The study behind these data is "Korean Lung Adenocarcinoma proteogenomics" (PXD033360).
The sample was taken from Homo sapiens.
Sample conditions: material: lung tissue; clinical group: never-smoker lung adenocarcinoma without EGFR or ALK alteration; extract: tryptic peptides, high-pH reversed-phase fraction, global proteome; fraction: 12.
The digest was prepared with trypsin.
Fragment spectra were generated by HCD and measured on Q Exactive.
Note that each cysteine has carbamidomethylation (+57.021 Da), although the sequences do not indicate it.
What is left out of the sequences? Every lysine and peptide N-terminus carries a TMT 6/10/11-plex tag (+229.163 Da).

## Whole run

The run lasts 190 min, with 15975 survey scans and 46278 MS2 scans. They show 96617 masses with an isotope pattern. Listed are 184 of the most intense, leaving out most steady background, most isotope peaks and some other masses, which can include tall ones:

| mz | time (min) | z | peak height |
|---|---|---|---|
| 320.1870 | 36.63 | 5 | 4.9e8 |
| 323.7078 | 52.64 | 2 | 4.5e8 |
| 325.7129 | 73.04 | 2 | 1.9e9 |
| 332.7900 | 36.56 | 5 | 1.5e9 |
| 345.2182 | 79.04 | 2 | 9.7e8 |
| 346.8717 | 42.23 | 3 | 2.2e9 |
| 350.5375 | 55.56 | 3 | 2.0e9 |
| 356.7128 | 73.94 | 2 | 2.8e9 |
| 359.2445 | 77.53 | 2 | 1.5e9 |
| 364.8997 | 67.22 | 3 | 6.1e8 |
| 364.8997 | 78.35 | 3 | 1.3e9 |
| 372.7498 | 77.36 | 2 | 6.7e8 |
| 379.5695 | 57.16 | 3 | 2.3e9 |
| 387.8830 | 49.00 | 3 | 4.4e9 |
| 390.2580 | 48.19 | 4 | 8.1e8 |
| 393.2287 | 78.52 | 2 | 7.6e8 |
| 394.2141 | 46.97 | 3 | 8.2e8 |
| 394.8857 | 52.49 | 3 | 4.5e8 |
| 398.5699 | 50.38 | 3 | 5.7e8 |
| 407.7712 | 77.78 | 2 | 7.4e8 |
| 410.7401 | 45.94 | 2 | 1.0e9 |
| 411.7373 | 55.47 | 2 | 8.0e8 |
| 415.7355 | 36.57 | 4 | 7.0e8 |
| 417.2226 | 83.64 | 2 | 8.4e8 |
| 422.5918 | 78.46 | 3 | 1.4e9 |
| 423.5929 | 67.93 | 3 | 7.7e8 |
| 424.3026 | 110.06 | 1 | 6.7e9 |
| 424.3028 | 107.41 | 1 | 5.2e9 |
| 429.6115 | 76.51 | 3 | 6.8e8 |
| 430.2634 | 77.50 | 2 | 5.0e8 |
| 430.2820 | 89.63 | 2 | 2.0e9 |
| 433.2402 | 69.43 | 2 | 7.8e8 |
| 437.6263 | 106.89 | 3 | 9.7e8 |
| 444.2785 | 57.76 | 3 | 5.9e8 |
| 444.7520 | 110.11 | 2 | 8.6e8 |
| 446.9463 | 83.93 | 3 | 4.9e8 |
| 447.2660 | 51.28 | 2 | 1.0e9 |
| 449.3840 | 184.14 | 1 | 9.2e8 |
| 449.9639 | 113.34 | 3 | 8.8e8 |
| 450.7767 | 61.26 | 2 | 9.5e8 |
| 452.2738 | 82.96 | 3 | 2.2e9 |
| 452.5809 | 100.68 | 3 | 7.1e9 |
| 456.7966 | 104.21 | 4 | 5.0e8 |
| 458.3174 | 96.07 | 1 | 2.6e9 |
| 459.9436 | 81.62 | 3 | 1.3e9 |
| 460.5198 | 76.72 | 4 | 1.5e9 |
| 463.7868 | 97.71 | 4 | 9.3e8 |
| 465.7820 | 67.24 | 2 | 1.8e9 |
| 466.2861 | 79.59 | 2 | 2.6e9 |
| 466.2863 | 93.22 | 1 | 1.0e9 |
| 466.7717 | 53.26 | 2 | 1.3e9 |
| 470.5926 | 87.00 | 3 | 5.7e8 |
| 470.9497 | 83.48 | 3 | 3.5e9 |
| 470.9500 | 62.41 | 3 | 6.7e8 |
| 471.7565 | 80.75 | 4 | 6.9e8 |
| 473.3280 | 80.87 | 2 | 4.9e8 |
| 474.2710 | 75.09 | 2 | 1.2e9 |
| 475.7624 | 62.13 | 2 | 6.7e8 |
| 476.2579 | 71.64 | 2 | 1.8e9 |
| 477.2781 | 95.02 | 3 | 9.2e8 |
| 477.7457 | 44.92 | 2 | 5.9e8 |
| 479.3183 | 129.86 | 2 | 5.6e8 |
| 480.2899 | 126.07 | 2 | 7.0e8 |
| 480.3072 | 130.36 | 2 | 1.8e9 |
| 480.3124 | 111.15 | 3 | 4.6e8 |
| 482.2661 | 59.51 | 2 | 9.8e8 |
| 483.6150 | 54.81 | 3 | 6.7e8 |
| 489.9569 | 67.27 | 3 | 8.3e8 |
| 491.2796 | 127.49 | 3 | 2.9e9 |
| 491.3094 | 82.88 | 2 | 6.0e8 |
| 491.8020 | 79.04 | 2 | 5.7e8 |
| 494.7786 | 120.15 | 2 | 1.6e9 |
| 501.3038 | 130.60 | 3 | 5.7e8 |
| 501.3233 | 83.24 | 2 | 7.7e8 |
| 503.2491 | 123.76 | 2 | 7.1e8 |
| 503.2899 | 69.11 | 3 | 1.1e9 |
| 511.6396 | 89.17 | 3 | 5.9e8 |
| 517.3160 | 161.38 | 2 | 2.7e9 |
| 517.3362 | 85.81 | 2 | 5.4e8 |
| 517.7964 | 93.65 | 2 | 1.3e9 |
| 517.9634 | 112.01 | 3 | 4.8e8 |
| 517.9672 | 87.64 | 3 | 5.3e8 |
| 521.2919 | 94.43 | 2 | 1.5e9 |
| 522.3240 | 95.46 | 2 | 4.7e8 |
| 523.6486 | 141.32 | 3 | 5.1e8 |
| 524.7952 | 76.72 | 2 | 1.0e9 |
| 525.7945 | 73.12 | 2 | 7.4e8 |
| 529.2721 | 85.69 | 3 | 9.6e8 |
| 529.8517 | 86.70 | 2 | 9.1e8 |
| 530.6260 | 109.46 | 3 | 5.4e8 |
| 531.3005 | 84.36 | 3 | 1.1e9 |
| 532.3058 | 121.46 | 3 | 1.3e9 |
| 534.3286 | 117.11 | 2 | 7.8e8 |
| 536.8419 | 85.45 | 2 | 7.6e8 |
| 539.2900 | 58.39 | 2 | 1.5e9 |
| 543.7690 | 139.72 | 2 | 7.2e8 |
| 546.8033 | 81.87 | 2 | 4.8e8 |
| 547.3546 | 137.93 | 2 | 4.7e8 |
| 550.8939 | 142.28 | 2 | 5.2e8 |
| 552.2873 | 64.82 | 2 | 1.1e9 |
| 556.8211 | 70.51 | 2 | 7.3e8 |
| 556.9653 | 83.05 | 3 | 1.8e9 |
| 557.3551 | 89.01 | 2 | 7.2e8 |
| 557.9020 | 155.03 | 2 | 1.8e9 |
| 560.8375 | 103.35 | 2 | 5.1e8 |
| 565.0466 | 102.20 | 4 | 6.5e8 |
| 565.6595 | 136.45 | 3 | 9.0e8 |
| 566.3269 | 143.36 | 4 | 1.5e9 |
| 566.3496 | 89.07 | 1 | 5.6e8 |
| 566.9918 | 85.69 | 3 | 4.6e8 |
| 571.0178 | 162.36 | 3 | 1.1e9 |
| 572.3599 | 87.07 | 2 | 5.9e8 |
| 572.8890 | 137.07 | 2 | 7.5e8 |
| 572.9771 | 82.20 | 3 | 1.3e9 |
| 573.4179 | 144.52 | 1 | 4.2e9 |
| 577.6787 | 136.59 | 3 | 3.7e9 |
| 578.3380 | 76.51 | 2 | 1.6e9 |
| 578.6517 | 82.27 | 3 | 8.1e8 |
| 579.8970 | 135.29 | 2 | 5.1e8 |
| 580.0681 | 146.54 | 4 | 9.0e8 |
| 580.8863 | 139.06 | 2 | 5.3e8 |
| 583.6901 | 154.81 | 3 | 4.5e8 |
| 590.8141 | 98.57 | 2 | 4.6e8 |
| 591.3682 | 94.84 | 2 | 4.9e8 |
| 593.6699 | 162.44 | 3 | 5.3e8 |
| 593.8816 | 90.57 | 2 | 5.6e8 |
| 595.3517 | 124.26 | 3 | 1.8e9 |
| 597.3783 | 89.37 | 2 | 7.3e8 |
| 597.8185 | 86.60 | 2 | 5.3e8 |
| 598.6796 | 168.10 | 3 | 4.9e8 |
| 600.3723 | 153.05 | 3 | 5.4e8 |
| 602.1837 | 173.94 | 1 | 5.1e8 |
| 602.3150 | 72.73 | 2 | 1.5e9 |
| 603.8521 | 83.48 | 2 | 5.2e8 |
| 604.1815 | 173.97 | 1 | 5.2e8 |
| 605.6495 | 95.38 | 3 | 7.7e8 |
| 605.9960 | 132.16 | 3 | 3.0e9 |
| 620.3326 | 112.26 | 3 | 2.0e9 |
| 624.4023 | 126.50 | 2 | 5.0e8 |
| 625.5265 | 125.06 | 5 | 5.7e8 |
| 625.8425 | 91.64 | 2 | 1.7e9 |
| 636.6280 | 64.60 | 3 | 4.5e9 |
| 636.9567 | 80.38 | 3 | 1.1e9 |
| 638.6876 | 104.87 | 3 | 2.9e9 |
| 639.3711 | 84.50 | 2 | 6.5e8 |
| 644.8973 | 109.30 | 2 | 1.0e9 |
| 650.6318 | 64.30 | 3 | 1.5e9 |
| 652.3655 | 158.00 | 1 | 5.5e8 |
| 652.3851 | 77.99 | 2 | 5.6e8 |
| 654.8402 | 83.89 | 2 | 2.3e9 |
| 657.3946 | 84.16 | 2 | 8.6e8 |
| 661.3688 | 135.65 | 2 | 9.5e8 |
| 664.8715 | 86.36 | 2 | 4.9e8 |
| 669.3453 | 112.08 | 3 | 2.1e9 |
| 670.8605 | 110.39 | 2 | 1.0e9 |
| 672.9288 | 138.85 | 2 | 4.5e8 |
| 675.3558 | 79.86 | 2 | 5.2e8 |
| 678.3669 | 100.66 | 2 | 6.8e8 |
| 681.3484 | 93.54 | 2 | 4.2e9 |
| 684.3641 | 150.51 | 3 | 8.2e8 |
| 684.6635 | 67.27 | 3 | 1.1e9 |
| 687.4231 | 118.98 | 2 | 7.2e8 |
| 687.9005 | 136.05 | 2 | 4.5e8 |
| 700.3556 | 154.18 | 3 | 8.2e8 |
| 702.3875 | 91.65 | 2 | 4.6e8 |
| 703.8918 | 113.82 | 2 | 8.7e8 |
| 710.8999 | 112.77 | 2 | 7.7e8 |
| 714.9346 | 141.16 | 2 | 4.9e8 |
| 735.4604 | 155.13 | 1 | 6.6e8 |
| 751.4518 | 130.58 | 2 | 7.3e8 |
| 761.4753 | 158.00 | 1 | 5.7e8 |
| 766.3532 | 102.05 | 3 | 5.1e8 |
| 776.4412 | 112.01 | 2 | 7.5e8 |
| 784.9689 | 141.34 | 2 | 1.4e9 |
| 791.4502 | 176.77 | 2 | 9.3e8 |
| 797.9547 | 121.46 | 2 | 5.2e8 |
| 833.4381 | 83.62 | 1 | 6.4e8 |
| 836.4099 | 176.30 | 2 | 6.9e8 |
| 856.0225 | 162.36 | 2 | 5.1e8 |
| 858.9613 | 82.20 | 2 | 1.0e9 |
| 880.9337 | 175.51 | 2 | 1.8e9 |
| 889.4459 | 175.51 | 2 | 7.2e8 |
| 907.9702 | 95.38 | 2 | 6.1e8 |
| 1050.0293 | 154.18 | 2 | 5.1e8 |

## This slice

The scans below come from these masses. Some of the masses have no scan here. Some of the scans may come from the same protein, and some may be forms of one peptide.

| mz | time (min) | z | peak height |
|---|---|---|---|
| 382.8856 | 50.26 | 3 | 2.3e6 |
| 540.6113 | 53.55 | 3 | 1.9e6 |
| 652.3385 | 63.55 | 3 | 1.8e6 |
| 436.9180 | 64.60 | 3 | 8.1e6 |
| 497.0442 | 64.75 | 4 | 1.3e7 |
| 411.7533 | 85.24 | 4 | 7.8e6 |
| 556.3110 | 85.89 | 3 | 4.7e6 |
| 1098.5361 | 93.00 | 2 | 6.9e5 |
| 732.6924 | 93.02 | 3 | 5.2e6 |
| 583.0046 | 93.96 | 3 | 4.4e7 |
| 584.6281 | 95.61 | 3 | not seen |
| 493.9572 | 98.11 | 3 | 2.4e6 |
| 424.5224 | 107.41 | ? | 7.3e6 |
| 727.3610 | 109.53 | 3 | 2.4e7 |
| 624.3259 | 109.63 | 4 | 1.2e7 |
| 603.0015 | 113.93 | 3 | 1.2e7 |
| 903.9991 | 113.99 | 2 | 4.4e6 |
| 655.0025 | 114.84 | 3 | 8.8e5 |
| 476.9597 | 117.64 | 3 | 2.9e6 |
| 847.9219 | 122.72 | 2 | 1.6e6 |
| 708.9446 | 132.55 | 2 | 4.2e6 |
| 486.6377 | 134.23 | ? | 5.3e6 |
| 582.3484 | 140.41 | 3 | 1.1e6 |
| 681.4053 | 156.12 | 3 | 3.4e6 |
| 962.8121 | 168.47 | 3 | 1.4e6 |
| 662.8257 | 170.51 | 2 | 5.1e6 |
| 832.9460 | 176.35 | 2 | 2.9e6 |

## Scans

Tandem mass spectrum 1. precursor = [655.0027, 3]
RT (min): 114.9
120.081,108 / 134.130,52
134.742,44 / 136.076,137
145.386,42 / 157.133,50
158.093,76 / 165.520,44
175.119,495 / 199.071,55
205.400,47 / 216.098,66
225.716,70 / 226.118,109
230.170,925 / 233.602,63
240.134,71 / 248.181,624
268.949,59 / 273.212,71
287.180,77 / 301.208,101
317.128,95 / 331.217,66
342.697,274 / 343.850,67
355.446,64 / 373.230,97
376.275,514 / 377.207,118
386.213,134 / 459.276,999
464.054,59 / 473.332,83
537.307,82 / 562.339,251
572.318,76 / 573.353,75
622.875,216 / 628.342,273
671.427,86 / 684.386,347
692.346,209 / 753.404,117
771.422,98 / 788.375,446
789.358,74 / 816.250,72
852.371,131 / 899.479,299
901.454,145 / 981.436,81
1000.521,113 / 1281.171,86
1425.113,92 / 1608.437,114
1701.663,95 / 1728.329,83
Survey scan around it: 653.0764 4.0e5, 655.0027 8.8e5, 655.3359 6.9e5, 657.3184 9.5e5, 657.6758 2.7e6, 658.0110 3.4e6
Best match: TAGPQSQVLCGVVM[Oxidation]DR
Confidence: secure
Next best: nothing close
Source protein: Alpha-adducin (ADD1, P35611)
Identified fragments: 158.093 is y1-NH3; 175.119 is y1; 226.118 is internal AGP; 230.170 is cleaved tag; 317.128 is internal CGV; 331.217 is b1; 459.276 is b3; 628.342 is y6-CH4SO; 684.386 is b5; 692.346 is y6; 753.404 is b6-H2O; 771.422 is b6; 788.375 is y7-CH4SO; 852.371 is y7; 899.479 is b7; 901.454 is y8-CH4SO; 1000.521 is y9-CH4SO

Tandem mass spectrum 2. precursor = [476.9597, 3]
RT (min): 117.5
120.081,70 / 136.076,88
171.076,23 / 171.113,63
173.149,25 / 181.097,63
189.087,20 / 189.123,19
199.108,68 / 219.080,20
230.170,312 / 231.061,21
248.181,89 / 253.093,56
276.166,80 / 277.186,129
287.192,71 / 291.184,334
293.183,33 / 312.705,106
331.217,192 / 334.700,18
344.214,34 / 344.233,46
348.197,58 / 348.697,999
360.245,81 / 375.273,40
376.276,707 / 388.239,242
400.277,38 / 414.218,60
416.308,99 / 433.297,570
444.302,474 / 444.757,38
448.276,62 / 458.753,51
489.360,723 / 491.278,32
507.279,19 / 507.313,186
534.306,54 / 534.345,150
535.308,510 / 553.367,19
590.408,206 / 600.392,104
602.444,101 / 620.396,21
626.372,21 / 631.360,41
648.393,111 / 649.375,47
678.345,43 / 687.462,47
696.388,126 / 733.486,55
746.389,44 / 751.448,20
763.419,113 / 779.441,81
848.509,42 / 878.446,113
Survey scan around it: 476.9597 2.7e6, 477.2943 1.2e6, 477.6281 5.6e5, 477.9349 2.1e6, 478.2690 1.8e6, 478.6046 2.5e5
Best match: TLHDMILK
Confidence: secure
Next best: nothing close
Source protein: Proteasome activator complex subunit 3 (PSME3, P61289)
Identified fragments: 230.170 is cleaved tag; 253.093 is internal HD; 291.184 is b3++; 331.217 is b1; 348.697 is b4++; 376.276 is y1; 414.218 is b5++; 416.308 is a2; 444.302 is b2; 489.360 is y2; 553.367 is a3; 602.444 is y3; 696.388 is b4; 733.486 is y4; 848.509 is y5

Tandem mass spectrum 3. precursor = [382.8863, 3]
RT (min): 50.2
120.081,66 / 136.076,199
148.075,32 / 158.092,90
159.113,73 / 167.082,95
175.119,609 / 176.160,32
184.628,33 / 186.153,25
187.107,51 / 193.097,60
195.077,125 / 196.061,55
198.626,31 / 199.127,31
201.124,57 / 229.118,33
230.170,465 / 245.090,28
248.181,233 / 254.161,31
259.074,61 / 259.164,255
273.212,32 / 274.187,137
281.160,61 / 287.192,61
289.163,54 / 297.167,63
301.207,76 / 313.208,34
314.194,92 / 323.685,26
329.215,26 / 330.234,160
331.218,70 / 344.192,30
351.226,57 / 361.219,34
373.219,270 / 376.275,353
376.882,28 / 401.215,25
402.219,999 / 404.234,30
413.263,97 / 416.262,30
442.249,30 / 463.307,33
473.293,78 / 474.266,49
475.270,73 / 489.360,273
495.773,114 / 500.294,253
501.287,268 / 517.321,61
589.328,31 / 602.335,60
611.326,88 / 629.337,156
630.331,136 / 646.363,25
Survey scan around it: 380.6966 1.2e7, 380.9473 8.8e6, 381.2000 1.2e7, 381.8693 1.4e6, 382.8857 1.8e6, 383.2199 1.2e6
Best match: GDVESVRR
Confidence: secure
Next best: nothing close
Source protein: ATP-dependent RNA helicase DHX33 (DHX33, Q9H6R0)
Identified fragments: 158.092 is y1-NH3; 159.113 is internal SV-CO; 175.119 is y1; 187.107 is internal SV; 201.124 is internal VE-CO; 229.118 is internal VE; 230.170 is cleaved tag; 259.164 is y4++; 287.192 is b1; 313.208 is y2-H2O; 314.194 is y2-NH3; 323.685 is y5++; 331.218 is y2; 373.219 is y6++; 376.882 is prec-H2O+++; 402.219 is b2; 413.263 is y3-NH3; 473.293 is a3; 500.294 is y4-NH3; 501.287 is b3; 517.321 is y4; 602.335 is a4; 629.337 is y5-NH3; 630.331 is b4; 646.363 is y5

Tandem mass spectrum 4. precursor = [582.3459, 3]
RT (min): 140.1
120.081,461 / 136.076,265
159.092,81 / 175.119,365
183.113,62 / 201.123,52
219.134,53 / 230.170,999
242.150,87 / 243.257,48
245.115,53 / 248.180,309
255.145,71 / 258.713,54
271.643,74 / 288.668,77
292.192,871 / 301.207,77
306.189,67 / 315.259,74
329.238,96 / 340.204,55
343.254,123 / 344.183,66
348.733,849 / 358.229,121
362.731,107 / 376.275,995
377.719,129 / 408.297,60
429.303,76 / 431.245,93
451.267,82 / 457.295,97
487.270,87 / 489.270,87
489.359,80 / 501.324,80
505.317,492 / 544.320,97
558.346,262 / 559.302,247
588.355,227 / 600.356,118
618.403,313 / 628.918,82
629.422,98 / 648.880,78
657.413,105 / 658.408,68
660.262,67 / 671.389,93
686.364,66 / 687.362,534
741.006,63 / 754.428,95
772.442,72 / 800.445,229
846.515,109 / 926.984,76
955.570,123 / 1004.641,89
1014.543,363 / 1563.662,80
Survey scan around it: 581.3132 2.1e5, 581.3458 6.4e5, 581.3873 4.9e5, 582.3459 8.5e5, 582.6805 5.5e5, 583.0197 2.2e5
Best match: SNQQLVDIIEK
Confidence: secure
Next best: nothing close
Source protein: Proteasome activator complex subunit 3 (PSME3, P61289)
Identified fragments: 230.170 is cleaved tag; 376.275 is y1; 431.245 is b2; 505.317 is y2; 559.302 is b3; 618.403 is y3; 687.362 is b4; 800.445 is b5; 846.515 is y5; 1014.543 is b7

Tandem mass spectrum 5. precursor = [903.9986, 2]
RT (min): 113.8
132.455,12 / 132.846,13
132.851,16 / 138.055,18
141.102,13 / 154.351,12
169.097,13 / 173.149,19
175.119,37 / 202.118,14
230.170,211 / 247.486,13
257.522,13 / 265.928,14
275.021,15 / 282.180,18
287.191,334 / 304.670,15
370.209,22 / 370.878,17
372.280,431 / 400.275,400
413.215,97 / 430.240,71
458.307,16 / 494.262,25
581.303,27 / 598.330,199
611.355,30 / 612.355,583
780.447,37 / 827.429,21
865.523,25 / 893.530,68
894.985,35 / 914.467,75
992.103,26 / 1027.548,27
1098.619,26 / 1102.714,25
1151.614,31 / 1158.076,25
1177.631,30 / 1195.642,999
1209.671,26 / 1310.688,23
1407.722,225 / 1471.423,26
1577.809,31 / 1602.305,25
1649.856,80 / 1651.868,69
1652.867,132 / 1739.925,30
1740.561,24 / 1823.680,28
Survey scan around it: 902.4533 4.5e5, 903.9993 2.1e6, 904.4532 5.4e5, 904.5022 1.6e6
Best match: GLPDPALSTQPAPASR
Confidence: secure
Next best: nothing close
Source protein: Pro-interleukin-16 (IL16, Q14005)
Identified fragments: 141.102 is internal PA-CO; 169.097 is internal PA; 175.119 is y1; 230.170 is cleaved tag; 282.180 is internal PAL; 287.191 is b1; 372.280 is a2; 400.275 is b2; 413.215 is y4-NH3; 430.240 is y4; 494.262 is internal PDPAL; 581.303 is y6-NH3; 598.330 is y6; 612.355 is b4; 780.447 is b6; 827.429 is y8; 893.530 is b7; 894.985 is prec-H2O++; 914.467 is y9; 1027.548 is y10; 1177.631 is y12-H2O; 1195.642 is y12; 1209.671 is b10; 1407.722 is y14

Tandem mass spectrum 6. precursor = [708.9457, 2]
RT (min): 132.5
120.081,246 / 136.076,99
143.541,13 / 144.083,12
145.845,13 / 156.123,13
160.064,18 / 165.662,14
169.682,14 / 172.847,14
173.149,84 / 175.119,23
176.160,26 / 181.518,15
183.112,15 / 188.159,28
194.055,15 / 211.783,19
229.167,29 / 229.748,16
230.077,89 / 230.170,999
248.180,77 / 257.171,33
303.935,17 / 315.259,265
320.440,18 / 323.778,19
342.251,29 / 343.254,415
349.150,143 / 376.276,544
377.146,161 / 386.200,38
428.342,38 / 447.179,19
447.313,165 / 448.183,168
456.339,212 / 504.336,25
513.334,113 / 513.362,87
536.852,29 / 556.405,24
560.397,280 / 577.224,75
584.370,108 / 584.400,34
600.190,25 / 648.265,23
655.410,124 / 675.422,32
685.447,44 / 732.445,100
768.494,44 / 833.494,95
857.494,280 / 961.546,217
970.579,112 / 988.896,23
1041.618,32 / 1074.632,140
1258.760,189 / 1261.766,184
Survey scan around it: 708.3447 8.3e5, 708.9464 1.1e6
Best match: LLGATGDLAK
Confidence: secure
Next best: nothing close
Source protein: GDH/6PGL endoplasmic bifunctional protein (H6PD, O95479)
Identified fragments: 230.170 is cleaved tag; 315.259 is a1; 343.254 is b1; 376.276 is y1; 428.342 is a2; 447.313 is y2; 456.339 is b2; 513.362 is b3; 556.405 is a4; 560.397 is y3; 584.400 is b4; 675.422 is y4; 685.447 is b5; 732.445 is y5; 833.494 is y6; 857.494 is b7; 961.546 is y8; 970.579 is b8; 1041.618 is b9; 1074.632 is y9

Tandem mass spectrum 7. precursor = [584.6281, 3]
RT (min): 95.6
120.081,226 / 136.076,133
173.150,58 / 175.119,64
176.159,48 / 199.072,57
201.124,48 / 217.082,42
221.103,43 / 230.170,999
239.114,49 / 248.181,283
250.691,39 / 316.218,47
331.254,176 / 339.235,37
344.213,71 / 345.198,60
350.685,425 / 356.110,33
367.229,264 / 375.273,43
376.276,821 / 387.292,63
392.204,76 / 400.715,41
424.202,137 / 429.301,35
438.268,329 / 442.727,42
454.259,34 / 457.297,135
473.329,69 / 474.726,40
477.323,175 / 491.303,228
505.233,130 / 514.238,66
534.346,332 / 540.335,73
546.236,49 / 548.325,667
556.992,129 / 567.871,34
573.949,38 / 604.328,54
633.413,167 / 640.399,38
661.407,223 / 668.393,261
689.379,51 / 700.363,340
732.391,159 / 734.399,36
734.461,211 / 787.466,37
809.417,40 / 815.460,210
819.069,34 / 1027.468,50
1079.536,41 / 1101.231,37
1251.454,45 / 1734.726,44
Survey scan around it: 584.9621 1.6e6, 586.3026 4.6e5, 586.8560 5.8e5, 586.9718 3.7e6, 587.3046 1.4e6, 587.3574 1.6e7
Best match: HAFDM[Oxidation]EDLGDK
Confidence: secure
Next best: nothing close
Source protein: CDGSH iron-sulfur domain-containing protein 1 (CISD1, Q9NZ45)
Identified fragments: 120.081 is imm. F; 230.170 is cleaved tag; 339.235 is a1; 350.685 is b4++; 367.229 is b1; 376.276 is y1; 424.202 is b5++; 438.268 is b2; 491.303 is y2; 546.236 is b7++; 548.325 is y3; 661.407 is y4; 700.363 is b4; 1027.468 is b7-CH4SO

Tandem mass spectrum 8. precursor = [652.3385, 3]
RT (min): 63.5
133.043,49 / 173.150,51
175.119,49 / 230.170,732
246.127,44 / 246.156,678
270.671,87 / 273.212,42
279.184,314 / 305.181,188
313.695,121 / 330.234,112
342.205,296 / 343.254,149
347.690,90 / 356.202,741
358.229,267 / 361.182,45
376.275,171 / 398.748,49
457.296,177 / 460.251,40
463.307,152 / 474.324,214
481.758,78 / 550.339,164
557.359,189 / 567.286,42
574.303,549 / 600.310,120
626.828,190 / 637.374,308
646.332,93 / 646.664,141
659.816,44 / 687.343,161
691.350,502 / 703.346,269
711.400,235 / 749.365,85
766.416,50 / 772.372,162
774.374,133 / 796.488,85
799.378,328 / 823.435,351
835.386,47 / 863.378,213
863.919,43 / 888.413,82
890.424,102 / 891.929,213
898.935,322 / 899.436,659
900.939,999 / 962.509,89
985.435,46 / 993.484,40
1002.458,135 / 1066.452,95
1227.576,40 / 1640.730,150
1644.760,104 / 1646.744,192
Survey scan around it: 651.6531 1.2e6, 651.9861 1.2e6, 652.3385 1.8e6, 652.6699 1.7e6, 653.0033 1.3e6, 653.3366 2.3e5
Best match: QTDECIRGESSSK
Confidence: probable
Next best: nothing close
Source protein: Rho guanine nucleotide exchange factor 6 (ARHGEF6, Q15052)
Identified fragments: 133.043 is imm. C(cam); 230.170 is cleaved tag; 330.234 is a1; 358.229 is b1; 376.275 is y1; 463.307 is y2; 481.758 is y7-NH3++; 550.339 is y3; 574.303 is b3; 626.828 is y9++; 637.374 is y4; 646.332 is prec-H2O+++; 646.664 is prec-NH3+++; 659.816 is b9++; 691.350 is y10++; 703.346 is b4; 766.416 is y5; 823.435 is y6; 835.386 is a5; 863.378 is b5; 962.509 is y7-NH3

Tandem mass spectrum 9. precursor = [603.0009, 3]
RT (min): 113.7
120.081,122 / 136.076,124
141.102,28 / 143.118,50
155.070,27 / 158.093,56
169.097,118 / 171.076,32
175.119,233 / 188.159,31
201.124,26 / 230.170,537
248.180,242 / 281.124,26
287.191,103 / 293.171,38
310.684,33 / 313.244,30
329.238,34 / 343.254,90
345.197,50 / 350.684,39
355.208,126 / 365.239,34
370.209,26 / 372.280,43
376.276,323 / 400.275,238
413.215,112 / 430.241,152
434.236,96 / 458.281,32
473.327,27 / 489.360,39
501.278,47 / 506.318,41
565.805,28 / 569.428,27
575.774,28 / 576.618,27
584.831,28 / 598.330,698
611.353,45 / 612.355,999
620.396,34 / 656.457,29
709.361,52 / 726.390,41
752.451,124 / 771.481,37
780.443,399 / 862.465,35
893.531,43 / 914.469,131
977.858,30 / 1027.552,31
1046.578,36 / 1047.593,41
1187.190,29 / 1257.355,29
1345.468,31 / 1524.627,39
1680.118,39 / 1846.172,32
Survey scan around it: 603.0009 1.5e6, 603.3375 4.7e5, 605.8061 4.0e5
The same neutral mass as scan 5, at another charge and at about the same time. Recurring here: that scan's b4, b6, b7, y1, y4, y6, y9 and y10.
Best match: GLPDPALSTQPAPASR
Confidence: secure
Next best: nothing close
Source protein: Pro-interleukin-16 (IL16, Q14005)
Identified fragments: 141.102 is internal PA-CO; 158.093 is y1-NH3; 169.097 is internal PA; 175.119 is y1; 201.124 is internal LS; 230.170 is cleaved tag; 287.191 is b1; 372.280 is a2; 400.275 is b2; 413.215 is y4-NH3; 430.241 is y4; 501.278 is y5; 598.330 is y6; 612.355 is b4; 709.361 is y7-NH3; 726.390 is y7; 752.451 is a6; 780.443 is b6; 893.531 is b7; 914.469 is y9; 1027.552 is y10

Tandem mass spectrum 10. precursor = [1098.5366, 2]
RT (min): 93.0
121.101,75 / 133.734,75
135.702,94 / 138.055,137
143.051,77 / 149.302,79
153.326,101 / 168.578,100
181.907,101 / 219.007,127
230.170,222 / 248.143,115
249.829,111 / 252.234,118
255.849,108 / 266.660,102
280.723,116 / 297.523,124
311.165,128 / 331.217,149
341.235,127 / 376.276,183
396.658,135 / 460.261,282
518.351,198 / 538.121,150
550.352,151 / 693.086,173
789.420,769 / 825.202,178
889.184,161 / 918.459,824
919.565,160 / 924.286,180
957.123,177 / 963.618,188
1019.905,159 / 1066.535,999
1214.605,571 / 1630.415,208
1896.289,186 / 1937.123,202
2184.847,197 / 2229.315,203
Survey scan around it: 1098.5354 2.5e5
Best match: TETVEEPM[Oxidation]EEEEAAK
Confidence: probable
Next best: nothing close
Source protein: Endoplasmin (HSP90B1, P14625)
Identified fragments: 230.170 is cleaved tag; 331.217 is b1; 376.276 is y1; 460.261 is b2; 518.351 is y3; 789.420 is b5; 918.459 is b6; 1066.535 is prec-CH4SO++; 1214.605 is y9-CH4SO

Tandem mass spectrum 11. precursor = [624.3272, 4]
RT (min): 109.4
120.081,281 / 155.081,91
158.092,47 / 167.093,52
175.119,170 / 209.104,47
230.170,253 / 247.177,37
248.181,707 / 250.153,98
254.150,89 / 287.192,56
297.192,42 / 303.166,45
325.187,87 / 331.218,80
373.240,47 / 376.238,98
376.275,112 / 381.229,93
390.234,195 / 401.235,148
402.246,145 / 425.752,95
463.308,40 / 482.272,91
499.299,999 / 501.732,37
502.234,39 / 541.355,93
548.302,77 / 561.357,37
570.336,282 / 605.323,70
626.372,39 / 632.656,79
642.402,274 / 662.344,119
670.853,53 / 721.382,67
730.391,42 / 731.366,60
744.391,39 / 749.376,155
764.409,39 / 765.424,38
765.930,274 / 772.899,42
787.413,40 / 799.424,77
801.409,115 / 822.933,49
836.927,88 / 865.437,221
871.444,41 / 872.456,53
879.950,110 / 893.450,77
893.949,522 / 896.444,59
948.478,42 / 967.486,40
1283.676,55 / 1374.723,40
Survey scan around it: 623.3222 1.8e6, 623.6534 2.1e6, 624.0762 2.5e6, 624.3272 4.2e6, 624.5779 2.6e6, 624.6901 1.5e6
Best match: PGAVAHACNPSTLGGRGGWIMR
Confidence: outside chance
Next best: GGGGAAPGPYPSAAPPPPGPGPPPSR picked at isotope +2 (outside chance)
Identified fragments (first sequence): 158.092 is y1-NH3; 175.119 is y1; 230.170 is cleaved tag; 303.166 is y4++; 401.235 is y3-H2O; 605.323 is y4; 662.344 is y5; 744.391 is b13-H2O++; 772.899 is b14-H2O++; 801.409 is b15-H2O++; 879.950 is b16-NH3++

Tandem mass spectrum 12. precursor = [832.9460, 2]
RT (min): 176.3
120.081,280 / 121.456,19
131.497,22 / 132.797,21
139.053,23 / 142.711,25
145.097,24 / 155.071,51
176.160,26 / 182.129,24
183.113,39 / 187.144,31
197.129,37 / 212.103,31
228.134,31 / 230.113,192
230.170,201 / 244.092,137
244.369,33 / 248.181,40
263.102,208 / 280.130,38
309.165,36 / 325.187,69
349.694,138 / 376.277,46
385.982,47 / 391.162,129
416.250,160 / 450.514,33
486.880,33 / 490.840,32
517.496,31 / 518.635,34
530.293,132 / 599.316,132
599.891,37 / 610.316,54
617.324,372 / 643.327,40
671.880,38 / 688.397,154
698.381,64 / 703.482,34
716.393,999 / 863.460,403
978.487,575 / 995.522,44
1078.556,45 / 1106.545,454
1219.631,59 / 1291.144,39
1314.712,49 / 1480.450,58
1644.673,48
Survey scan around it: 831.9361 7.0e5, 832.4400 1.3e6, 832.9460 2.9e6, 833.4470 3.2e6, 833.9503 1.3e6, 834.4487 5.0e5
Best match: WNSVFDQLTQVV
Confidence: secure
Next best: nothing close
Source protein: Dual specificity mitogen-activated protein kinase kinase 4 (MAP2K4, P45985)
Identified fragments: 120.081 is imm. F; 212.103 is internal TQ-H2O; 228.134 is internal QV; 230.113 is internal TQ; 230.170 is cleaved tag; 244.092 is internal DQ; 263.102 is internal FD; 391.162 is internal FDQ; 416.250 is b1; 530.293 is b2; 599.316 is b3-H2O; 617.324 is b3; 688.397 is a4; 698.381 is b4-H2O; 716.393 is b4; 863.460 is b5; 978.487 is b6; 1078.556 is a7; 1106.545 is b7; 1219.631 is b8

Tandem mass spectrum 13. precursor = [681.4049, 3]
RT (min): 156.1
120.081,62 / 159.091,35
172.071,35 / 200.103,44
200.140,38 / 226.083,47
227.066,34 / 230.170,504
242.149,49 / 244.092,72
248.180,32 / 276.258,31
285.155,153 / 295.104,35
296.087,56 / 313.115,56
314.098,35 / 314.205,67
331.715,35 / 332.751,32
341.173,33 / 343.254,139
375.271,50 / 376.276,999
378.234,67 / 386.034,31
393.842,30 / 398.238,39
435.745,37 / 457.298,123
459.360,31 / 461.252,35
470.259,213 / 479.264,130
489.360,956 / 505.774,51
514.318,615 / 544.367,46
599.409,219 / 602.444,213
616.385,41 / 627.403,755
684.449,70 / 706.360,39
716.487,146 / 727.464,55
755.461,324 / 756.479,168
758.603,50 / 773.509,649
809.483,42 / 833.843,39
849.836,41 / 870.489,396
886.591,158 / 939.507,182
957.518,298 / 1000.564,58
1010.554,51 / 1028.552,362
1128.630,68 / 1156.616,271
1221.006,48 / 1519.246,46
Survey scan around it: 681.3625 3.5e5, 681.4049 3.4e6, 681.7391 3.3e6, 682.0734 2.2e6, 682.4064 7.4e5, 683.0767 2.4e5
Best match: LNGLQDSAQLGNLLK
Confidence: secure
Next best: nothing close
Source protein: Protein phosphatase 1 regulatory subunit 37 (PPP1R37, O75864)
Identified fragments: 172.071 is internal NG; 200.103 is internal AQ; 230.170 is cleaved tag; 242.149 is internal LQ; 244.092 is internal QD; 285.155 is internal NGL; 343.254 is b1; 376.276 is y1; 398.238 is internal LGNL; 457.298 is b2; 489.360 is y2; 514.318 is b3; 599.409 is a4; 602.444 is y3; 627.403 is b4; 716.487 is y4; 727.464 is a5; 755.461 is b5; 756.479 is y5-NH3; 773.509 is y5; 870.489 is b6; 886.591 is y6; 939.507 is b7-H2O; 957.518 is b7; 1000.564 is a8; 1010.554 is b8-H2O; 1028.552 is b8; 1156.616 is b9

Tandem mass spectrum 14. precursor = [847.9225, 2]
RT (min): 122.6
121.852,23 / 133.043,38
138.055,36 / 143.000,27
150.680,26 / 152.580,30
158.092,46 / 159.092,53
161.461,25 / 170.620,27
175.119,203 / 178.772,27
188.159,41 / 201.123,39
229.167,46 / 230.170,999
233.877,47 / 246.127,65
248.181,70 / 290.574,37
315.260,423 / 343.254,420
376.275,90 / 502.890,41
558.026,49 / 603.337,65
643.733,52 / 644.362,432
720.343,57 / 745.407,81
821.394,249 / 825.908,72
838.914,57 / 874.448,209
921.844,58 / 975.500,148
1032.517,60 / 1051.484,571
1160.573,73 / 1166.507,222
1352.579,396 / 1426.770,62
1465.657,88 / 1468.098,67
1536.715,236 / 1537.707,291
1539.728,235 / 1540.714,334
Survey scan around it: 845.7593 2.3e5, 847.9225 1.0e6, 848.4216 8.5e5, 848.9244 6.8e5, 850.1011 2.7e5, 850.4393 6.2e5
Best match: LWDTETGQCISR
Confidence: secure
Next best: nothing close
Source protein: Pre-mRNA-processing factor 17 (CDC40, O60508)
Identified fragments: 133.043 is imm. C(cam); 158.092 is y1-NH3; 159.092 is imm. W; 175.119 is y1; 201.123 is internal IS; 230.170 is cleaved tag; 315.260 is a1; 343.254 is b1; 644.362 is b3; 720.343 is y6; 745.407 is b4; 821.394 is y7; 838.914 is prec-H2O++; 874.448 is b5; 975.500 is b6; 1032.517 is b7; 1051.484 is y9; 1160.573 is b8; 1166.507 is y10; 1352.579 is y11

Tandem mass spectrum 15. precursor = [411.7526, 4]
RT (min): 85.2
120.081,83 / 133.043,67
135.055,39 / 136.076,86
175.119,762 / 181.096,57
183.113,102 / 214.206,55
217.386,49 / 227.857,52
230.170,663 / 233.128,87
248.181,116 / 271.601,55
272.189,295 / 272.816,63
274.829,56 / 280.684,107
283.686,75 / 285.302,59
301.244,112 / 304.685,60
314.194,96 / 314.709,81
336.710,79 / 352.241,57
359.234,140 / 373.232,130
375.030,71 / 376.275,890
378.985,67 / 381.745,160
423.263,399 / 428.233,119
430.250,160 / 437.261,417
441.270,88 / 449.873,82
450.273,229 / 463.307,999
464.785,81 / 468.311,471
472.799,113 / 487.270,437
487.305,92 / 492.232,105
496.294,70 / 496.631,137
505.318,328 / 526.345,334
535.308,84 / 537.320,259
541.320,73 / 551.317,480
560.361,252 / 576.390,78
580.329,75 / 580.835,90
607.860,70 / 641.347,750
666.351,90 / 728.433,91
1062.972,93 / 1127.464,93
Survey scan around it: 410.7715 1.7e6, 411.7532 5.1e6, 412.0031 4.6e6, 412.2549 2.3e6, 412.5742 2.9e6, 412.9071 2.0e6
Best match: VRPYQVELVRR
Confidence: secure
Next best: nothing close
Source protein: Elongator complex protein 3 (ELP3, Q9H9T3)
Identified fragments: 136.076 is imm. Y; 175.119 is y1; 230.170 is cleaved tag; 272.189 is y4++; 301.244 is a1; 314.194 is y2-NH3; 336.710 is y5++; 373.232 is b4++; 437.261 is b5++; 441.270 is y7-H2O++; 450.273 is y7++; 468.311 is b2-NH3; 526.345 is y4-NH3; 551.317 is b7++; 580.329 is y9++; 580.835 is y9++ isotope; 607.860 is b8++; 728.433 is b4-NH3

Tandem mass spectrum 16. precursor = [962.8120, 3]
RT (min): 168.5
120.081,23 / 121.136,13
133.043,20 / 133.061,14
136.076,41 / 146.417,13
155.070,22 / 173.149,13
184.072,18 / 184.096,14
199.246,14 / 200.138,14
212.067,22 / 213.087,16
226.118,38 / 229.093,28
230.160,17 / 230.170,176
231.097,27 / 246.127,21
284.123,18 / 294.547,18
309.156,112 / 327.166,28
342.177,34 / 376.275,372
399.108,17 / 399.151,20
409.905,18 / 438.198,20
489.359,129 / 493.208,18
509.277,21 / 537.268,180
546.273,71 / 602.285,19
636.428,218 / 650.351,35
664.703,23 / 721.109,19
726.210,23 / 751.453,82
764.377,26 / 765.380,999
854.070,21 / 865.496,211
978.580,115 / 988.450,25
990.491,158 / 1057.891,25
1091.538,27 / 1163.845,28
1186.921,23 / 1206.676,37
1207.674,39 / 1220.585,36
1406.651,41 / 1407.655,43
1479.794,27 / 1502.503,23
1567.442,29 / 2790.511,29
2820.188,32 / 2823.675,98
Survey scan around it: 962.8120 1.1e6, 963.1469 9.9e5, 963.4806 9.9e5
Best match: FCLDPQTEADCINNINDFLK picked at isotope +1
Confidence: secure
Next best: nothing close
Source protein: Rho guanine nucleotide exchange factor 6 (ARHGEF6, Q15052)
Identified fragments: 120.081 is imm. F; 133.043 is imm. C(cam); 213.087 is internal DP; 226.118 is internal PQ; 229.093 is internal NN; 230.170 is cleaved tag; 231.097 is internal TE; 309.156 is internal PQT-H2O; 327.166 is internal PQT; 342.177 is internal INN; 376.275 is y1; 489.359 is y2; 509.277 is a2; 537.268 is b2; 636.428 is y3; 650.351 is b3; 751.453 is y4; 765.380 is b4; 865.496 is y5; 978.580 is y6; 990.491 is b6; 1091.538 is b7; 1206.676 is y8; 1207.674 is y8 isotope; 1220.585 is b8; 1406.651 is b10; 1407.655 is b10 isotope; 1479.794 is y10

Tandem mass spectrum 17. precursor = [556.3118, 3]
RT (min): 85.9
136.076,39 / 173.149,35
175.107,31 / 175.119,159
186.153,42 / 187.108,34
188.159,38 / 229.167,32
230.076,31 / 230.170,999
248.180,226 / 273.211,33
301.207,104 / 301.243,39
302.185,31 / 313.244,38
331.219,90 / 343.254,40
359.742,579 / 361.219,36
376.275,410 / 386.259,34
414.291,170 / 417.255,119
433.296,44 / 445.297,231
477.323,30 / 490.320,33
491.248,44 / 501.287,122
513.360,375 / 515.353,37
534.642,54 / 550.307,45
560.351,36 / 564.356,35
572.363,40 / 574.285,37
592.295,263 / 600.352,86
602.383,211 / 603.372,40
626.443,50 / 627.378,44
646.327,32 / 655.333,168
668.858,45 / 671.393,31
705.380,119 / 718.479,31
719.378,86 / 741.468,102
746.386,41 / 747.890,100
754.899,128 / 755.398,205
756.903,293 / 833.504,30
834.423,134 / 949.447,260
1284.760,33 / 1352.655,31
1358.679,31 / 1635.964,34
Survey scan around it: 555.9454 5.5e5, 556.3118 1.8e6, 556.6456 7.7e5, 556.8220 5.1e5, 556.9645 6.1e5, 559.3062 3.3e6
Best match: TCTIEDVSRK
Confidence: secure
Next best: nothing close
Source protein: E3 ubiquitin-protein ligase UHRF2 (UHRF2, Q96PU4)
Identified fragments: 230.170 is cleaved tag; 331.219 is b1; 359.742 is y4++; 376.275 is y1; 417.255 is y5++; 491.248 is b2; 515.353 is y2-NH3; 550.307 is prec-H2O+++; 574.285 is b3-H2O; 592.295 is b3; 602.383 is y3-NH3; 646.327 is b9++; 668.858 is y9++; 705.380 is b4; 718.479 is y4; 833.504 is y5; 834.423 is b5; 949.447 is b6

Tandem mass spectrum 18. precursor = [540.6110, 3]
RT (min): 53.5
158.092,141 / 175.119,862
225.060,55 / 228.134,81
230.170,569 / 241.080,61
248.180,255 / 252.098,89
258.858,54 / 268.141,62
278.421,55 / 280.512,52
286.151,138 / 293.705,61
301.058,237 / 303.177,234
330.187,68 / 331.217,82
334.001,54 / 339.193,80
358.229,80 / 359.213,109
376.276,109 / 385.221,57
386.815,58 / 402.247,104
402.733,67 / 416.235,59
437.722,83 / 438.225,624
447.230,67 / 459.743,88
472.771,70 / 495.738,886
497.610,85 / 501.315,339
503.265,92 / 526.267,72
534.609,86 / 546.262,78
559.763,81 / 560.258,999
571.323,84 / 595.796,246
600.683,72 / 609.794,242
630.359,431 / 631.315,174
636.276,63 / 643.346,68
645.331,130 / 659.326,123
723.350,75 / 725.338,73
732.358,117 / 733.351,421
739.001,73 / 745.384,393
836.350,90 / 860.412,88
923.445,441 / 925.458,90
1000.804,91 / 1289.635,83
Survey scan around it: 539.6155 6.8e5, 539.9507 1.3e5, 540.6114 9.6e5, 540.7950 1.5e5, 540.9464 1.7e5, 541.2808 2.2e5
Best match: EGSRTDDEVVQR
Confidence: secure
Next best: nothing close
Source protein: Endoplasmin (HSP90B1, P14625)
Identified fragments: 158.092 is y1-NH3; 175.119 is y1; 228.134 is internal VQ; 230.170 is cleaved tag; 286.151 is y2-NH3; 303.177 is y2; 330.187 is b4++; 331.217 is a1; 359.213 is b1; 385.221 is y3-NH3; 402.247 is y3; 416.235 is b2; 438.225 is b6++; 495.738 is b7++; 501.315 is y4; 503.265 is b3; 534.609 is prec-H2O+++; 560.258 is b8++; 609.794 is b9++; 630.359 is y5; 631.315 is y11++; 659.326 is b10++; 723.350 is b11++; 745.384 is y6; 860.412 is y7

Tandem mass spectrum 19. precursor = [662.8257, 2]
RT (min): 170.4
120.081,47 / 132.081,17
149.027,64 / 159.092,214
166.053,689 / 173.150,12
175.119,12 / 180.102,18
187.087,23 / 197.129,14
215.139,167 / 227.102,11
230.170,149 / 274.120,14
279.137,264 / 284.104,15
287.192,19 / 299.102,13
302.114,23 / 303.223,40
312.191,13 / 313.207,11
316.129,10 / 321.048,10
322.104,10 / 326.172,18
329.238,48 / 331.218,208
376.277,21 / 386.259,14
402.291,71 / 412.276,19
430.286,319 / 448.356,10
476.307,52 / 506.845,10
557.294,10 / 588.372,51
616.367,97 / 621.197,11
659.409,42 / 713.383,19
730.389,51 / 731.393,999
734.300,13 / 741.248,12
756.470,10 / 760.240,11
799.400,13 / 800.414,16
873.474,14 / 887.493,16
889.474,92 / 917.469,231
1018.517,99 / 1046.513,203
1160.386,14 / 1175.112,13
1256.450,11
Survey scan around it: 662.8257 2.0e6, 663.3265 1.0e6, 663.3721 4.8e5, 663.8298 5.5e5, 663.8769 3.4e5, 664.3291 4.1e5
Best match: TVWDWELM[Oxidation]
Confidence: secure
Next best: nothing close
Source protein: Endoplasmin (HSP90B1, P14625)
Identified fragments: 159.092 is imm. W; 166.053 is y1; 215.139 is y2-CH4SO; 230.170 is cleaved tag; 274.120 is internal WD-CO; 279.137 is y2; 302.114 is internal WD; 303.223 is a1; 316.129 is internal WE; 331.218 is b1; 402.291 is a2; 412.276 is b2-H2O; 430.286 is b2; 588.372 is a3; 616.367 is b3; 713.383 is b4-H2O; 731.393 is b4; 889.474 is a5; 917.469 is b5; 1018.517 is a6; 1046.513 is b6

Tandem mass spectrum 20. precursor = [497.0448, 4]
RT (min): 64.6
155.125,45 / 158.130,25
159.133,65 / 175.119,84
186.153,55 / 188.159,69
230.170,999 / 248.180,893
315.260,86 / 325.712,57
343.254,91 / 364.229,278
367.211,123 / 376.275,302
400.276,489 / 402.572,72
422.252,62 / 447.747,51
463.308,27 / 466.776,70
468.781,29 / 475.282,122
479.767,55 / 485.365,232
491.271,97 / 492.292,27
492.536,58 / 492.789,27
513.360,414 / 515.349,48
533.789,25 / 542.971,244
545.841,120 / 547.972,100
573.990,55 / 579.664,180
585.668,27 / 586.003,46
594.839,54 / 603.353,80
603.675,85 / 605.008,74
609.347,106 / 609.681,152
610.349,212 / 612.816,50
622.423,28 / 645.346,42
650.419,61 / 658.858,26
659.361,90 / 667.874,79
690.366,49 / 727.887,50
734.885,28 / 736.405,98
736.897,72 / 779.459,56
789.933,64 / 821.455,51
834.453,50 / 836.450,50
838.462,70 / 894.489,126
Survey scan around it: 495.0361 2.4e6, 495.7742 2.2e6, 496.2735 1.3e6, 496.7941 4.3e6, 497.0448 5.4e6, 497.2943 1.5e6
Best match: unassigned

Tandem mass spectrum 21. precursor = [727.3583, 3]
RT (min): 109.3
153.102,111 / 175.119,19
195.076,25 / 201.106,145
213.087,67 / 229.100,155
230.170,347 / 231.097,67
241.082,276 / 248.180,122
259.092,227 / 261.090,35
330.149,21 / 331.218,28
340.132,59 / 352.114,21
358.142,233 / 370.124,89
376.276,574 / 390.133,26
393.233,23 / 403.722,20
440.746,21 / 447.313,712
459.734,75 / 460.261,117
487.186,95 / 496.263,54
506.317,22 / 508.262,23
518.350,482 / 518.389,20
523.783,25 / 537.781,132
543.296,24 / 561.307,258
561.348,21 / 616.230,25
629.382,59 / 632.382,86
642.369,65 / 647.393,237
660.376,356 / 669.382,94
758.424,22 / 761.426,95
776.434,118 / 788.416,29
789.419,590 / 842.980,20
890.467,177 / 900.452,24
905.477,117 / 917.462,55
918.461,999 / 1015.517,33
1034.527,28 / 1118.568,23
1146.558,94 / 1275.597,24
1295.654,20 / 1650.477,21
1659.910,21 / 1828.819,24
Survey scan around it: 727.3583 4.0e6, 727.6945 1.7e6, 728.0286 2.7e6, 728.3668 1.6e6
Compared with scan 10, the neutral mass is about 16.01 Da lighter. The peaks in common include scan 10's b1, b2, b5, b6, y1 and y3.
Best match: TETVEEPMEEEEAAK
Confidence: secure
Next best: nothing close
Source protein: Endoplasmin (HSP90B1, P14625)
Identified fragments: 201.106 is internal PM-CO; 213.087 is internal ET-H2O; 229.100 is internal PM; 230.170 is cleaved tag; 231.097 is internal ET; 241.082 is internal EE-H2O; 259.092 is internal EE; 261.090 is internal ME; 331.218 is b1; 340.132 is internal EPM-H2O; 358.142 is internal EPM; 376.276 is y1; 390.133 is internal MEE; 447.313 is y2; 460.261 is b2; 487.186 is internal EEPM; 518.350 is y3; 543.296 is b3-H2O; 561.307 is b3; 616.230 is internal PMEEE; 629.382 is y4-H2O; 632.382 is a4; 642.369 is b4-H2O; 647.393 is y4; 660.376 is b4; 758.424 is y5-H2O; 761.426 is a5; 776.434 is y5; 789.419 is b5; 890.467 is a6; 900.452 is b6-H2O; 905.477 is y6; 918.461 is b6; 1015.517 is b7; 1034.527 is y7; 1146.558 is b8; 1275.597 is b9

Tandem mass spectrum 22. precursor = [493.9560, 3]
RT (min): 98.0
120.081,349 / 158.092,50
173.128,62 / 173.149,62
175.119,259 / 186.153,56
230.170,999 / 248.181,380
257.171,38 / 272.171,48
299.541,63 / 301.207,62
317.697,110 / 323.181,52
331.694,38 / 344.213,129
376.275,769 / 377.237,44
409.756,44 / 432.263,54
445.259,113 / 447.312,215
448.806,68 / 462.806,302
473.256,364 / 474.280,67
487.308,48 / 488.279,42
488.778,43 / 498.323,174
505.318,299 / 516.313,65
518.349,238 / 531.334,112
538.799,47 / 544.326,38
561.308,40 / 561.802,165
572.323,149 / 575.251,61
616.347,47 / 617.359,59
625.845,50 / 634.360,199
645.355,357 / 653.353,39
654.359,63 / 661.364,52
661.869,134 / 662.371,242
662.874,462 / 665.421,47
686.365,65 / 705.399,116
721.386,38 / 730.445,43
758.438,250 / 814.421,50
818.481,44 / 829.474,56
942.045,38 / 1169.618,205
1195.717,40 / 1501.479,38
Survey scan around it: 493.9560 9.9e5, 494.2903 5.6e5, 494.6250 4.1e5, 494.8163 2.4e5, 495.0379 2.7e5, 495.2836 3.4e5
Best match: FRELAEEK
Confidence: secure
Next best: nothing close
Source protein: Ferritin light chain (FTL, P02792)
Identified fragments: 120.081 is imm. F; 230.170 is cleaved tag; 323.181 is b3-NH3++; 331.694 is b3++; 376.275 is y1; 377.237 is b1; 487.308 is y2-H2O; 488.279 is b6++; 488.778 is b6++ isotope; 505.318 is y2; 516.313 is b2-NH3; 616.347 is y3-H2O; 634.360 is y3; 645.355 is b3-NH3; 705.399 is y4; 758.438 is b4-NH3; 818.481 is y5; 829.474 is b5-NH3

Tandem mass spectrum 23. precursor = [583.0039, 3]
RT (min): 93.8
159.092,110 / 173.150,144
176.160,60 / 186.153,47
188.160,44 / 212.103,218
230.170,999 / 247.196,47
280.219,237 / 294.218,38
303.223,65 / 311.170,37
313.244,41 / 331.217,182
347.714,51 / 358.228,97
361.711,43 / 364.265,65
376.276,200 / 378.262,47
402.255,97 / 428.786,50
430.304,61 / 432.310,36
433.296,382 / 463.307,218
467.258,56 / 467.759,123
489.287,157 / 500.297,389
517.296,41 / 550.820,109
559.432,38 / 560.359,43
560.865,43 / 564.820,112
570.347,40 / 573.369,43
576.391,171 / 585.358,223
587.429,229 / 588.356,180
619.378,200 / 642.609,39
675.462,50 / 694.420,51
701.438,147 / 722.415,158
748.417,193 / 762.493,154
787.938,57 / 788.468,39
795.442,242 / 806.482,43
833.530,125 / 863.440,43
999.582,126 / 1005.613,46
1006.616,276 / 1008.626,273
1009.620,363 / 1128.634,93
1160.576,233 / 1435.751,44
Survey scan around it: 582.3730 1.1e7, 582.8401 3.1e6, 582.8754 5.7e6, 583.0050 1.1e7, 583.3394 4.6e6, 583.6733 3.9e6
Best match: KPAEDEWGK
Confidence: secure
Next best: nothing close
Source protein: Ferritin light chain (FTL, P02792)
Identified fragments: 159.092 is imm. W; 230.170 is cleaved tag; 294.218 is b1++; 376.276 is y1; 378.262 is b3++; 433.296 is y2; 500.297 is b5++; 559.432 is a1; 564.820 is b6++; 587.429 is b1; 619.378 is y3; 748.417 is y4; 863.440 is y5; 999.582 is b5; 1128.634 is b6; 1160.576 is y8
Probable co-eluting peptide: TASVLSK, charge 2, m/z 582.37; its peaks: 402.255 is b2; 463.307 is y2; 489.287 is b3; 576.391 is y3; 588.356 is b4; 675.462 is y4; 701.438 is b5; 762.493 is y5; 788.468 is b6; 833.530 is y6

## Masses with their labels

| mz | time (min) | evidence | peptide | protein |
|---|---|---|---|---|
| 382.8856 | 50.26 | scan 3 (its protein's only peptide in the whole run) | GDVESVRR | DHX33 (rests on one peptide) |
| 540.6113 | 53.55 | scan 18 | EGSRTDDEVVQR | HSP90B1 |
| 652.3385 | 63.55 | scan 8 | QTDECIRGESSSK | ARHGEF6 |
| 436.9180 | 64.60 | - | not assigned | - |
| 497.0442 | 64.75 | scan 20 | not assigned | - |
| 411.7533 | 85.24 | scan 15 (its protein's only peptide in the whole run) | VRPYQVELVRR | ELP3 (rests on one peptide) |
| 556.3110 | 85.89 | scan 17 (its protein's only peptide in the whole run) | TCTIEDVSRK | UHRF2 (rests on one peptide) |
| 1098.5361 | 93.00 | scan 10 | TETVEEPM[Oxidation]EEEEAAK | HSP90B1 |
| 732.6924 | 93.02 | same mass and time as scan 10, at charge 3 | TETVEEPM[Oxidation]EEEEAAK | HSP90B1 |
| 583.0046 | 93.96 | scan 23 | KPAEDEWGK | FTL |
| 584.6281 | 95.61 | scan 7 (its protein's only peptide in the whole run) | HAFDM[Oxidation]EDLGDK | CISD1 (rests on one peptide) |
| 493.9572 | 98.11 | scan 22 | FRELAEEK | FTL |
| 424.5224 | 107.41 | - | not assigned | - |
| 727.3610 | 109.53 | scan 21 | TETVEEPMEEEEAAK | HSP90B1 |
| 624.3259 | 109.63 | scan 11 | PGAVAHACNPSTLGGRGGWIMR (only a guess) | - |
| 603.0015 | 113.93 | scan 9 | GLPDPALSTQPAPASR | IL16 |
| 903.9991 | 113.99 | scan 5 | GLPDPALSTQPAPASR | IL16 |
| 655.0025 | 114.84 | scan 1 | TAGPQSQVLCGVVM[Oxidation]DR | ADD1 |
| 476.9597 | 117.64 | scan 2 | TLHDMILK | PSME3 |
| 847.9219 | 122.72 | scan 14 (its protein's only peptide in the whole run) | LWDTETGQCISR | CDC40 (rests on one peptide) |
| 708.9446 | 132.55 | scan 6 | LLGATGDLAK | H6PD |
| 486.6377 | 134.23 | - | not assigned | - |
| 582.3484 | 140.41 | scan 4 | SNQQLVDIIEK | PSME3 |
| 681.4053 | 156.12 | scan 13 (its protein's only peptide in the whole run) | LNGLQDSAQLGNLLK | PPP1R37 (rests on one peptide) |
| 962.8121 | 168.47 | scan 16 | FCLDPQTEADCINNINDFLK picked at isotope +1 | ARHGEF6 |
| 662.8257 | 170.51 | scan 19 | TVWDWELM[Oxidation] | HSP90B1 |
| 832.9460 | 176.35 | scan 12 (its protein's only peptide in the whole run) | WNSVFDQLTQVV | MAP2K4 (rests on one peptide) |

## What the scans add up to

- Scans 2 and 4: 2 peptides of Proteasome activator complex subunit 3 (PSME3, P61289). These scans cover residues 111-121 and 230-237 of its 254 residues.
- Scans 8 and 16: 2 peptides of Rho guanine nucleotide exchange factor 6 (ARHGEF6, Q15052). These scans cover residues 56-75 and 759-771 of its 776 residues.
- Scans 10, 18, 19 and 21: 3 peptides of Endoplasmin (HSP90B1, P14625). These scans cover residues 40-51, 286-300 and 329-336 of its 803 residues.
- Scans 22 and 23: 2 peptides of Ferritin light chain (FTL, P02792). These scans cover residues 52-59 and 84-92 of its 175 residues.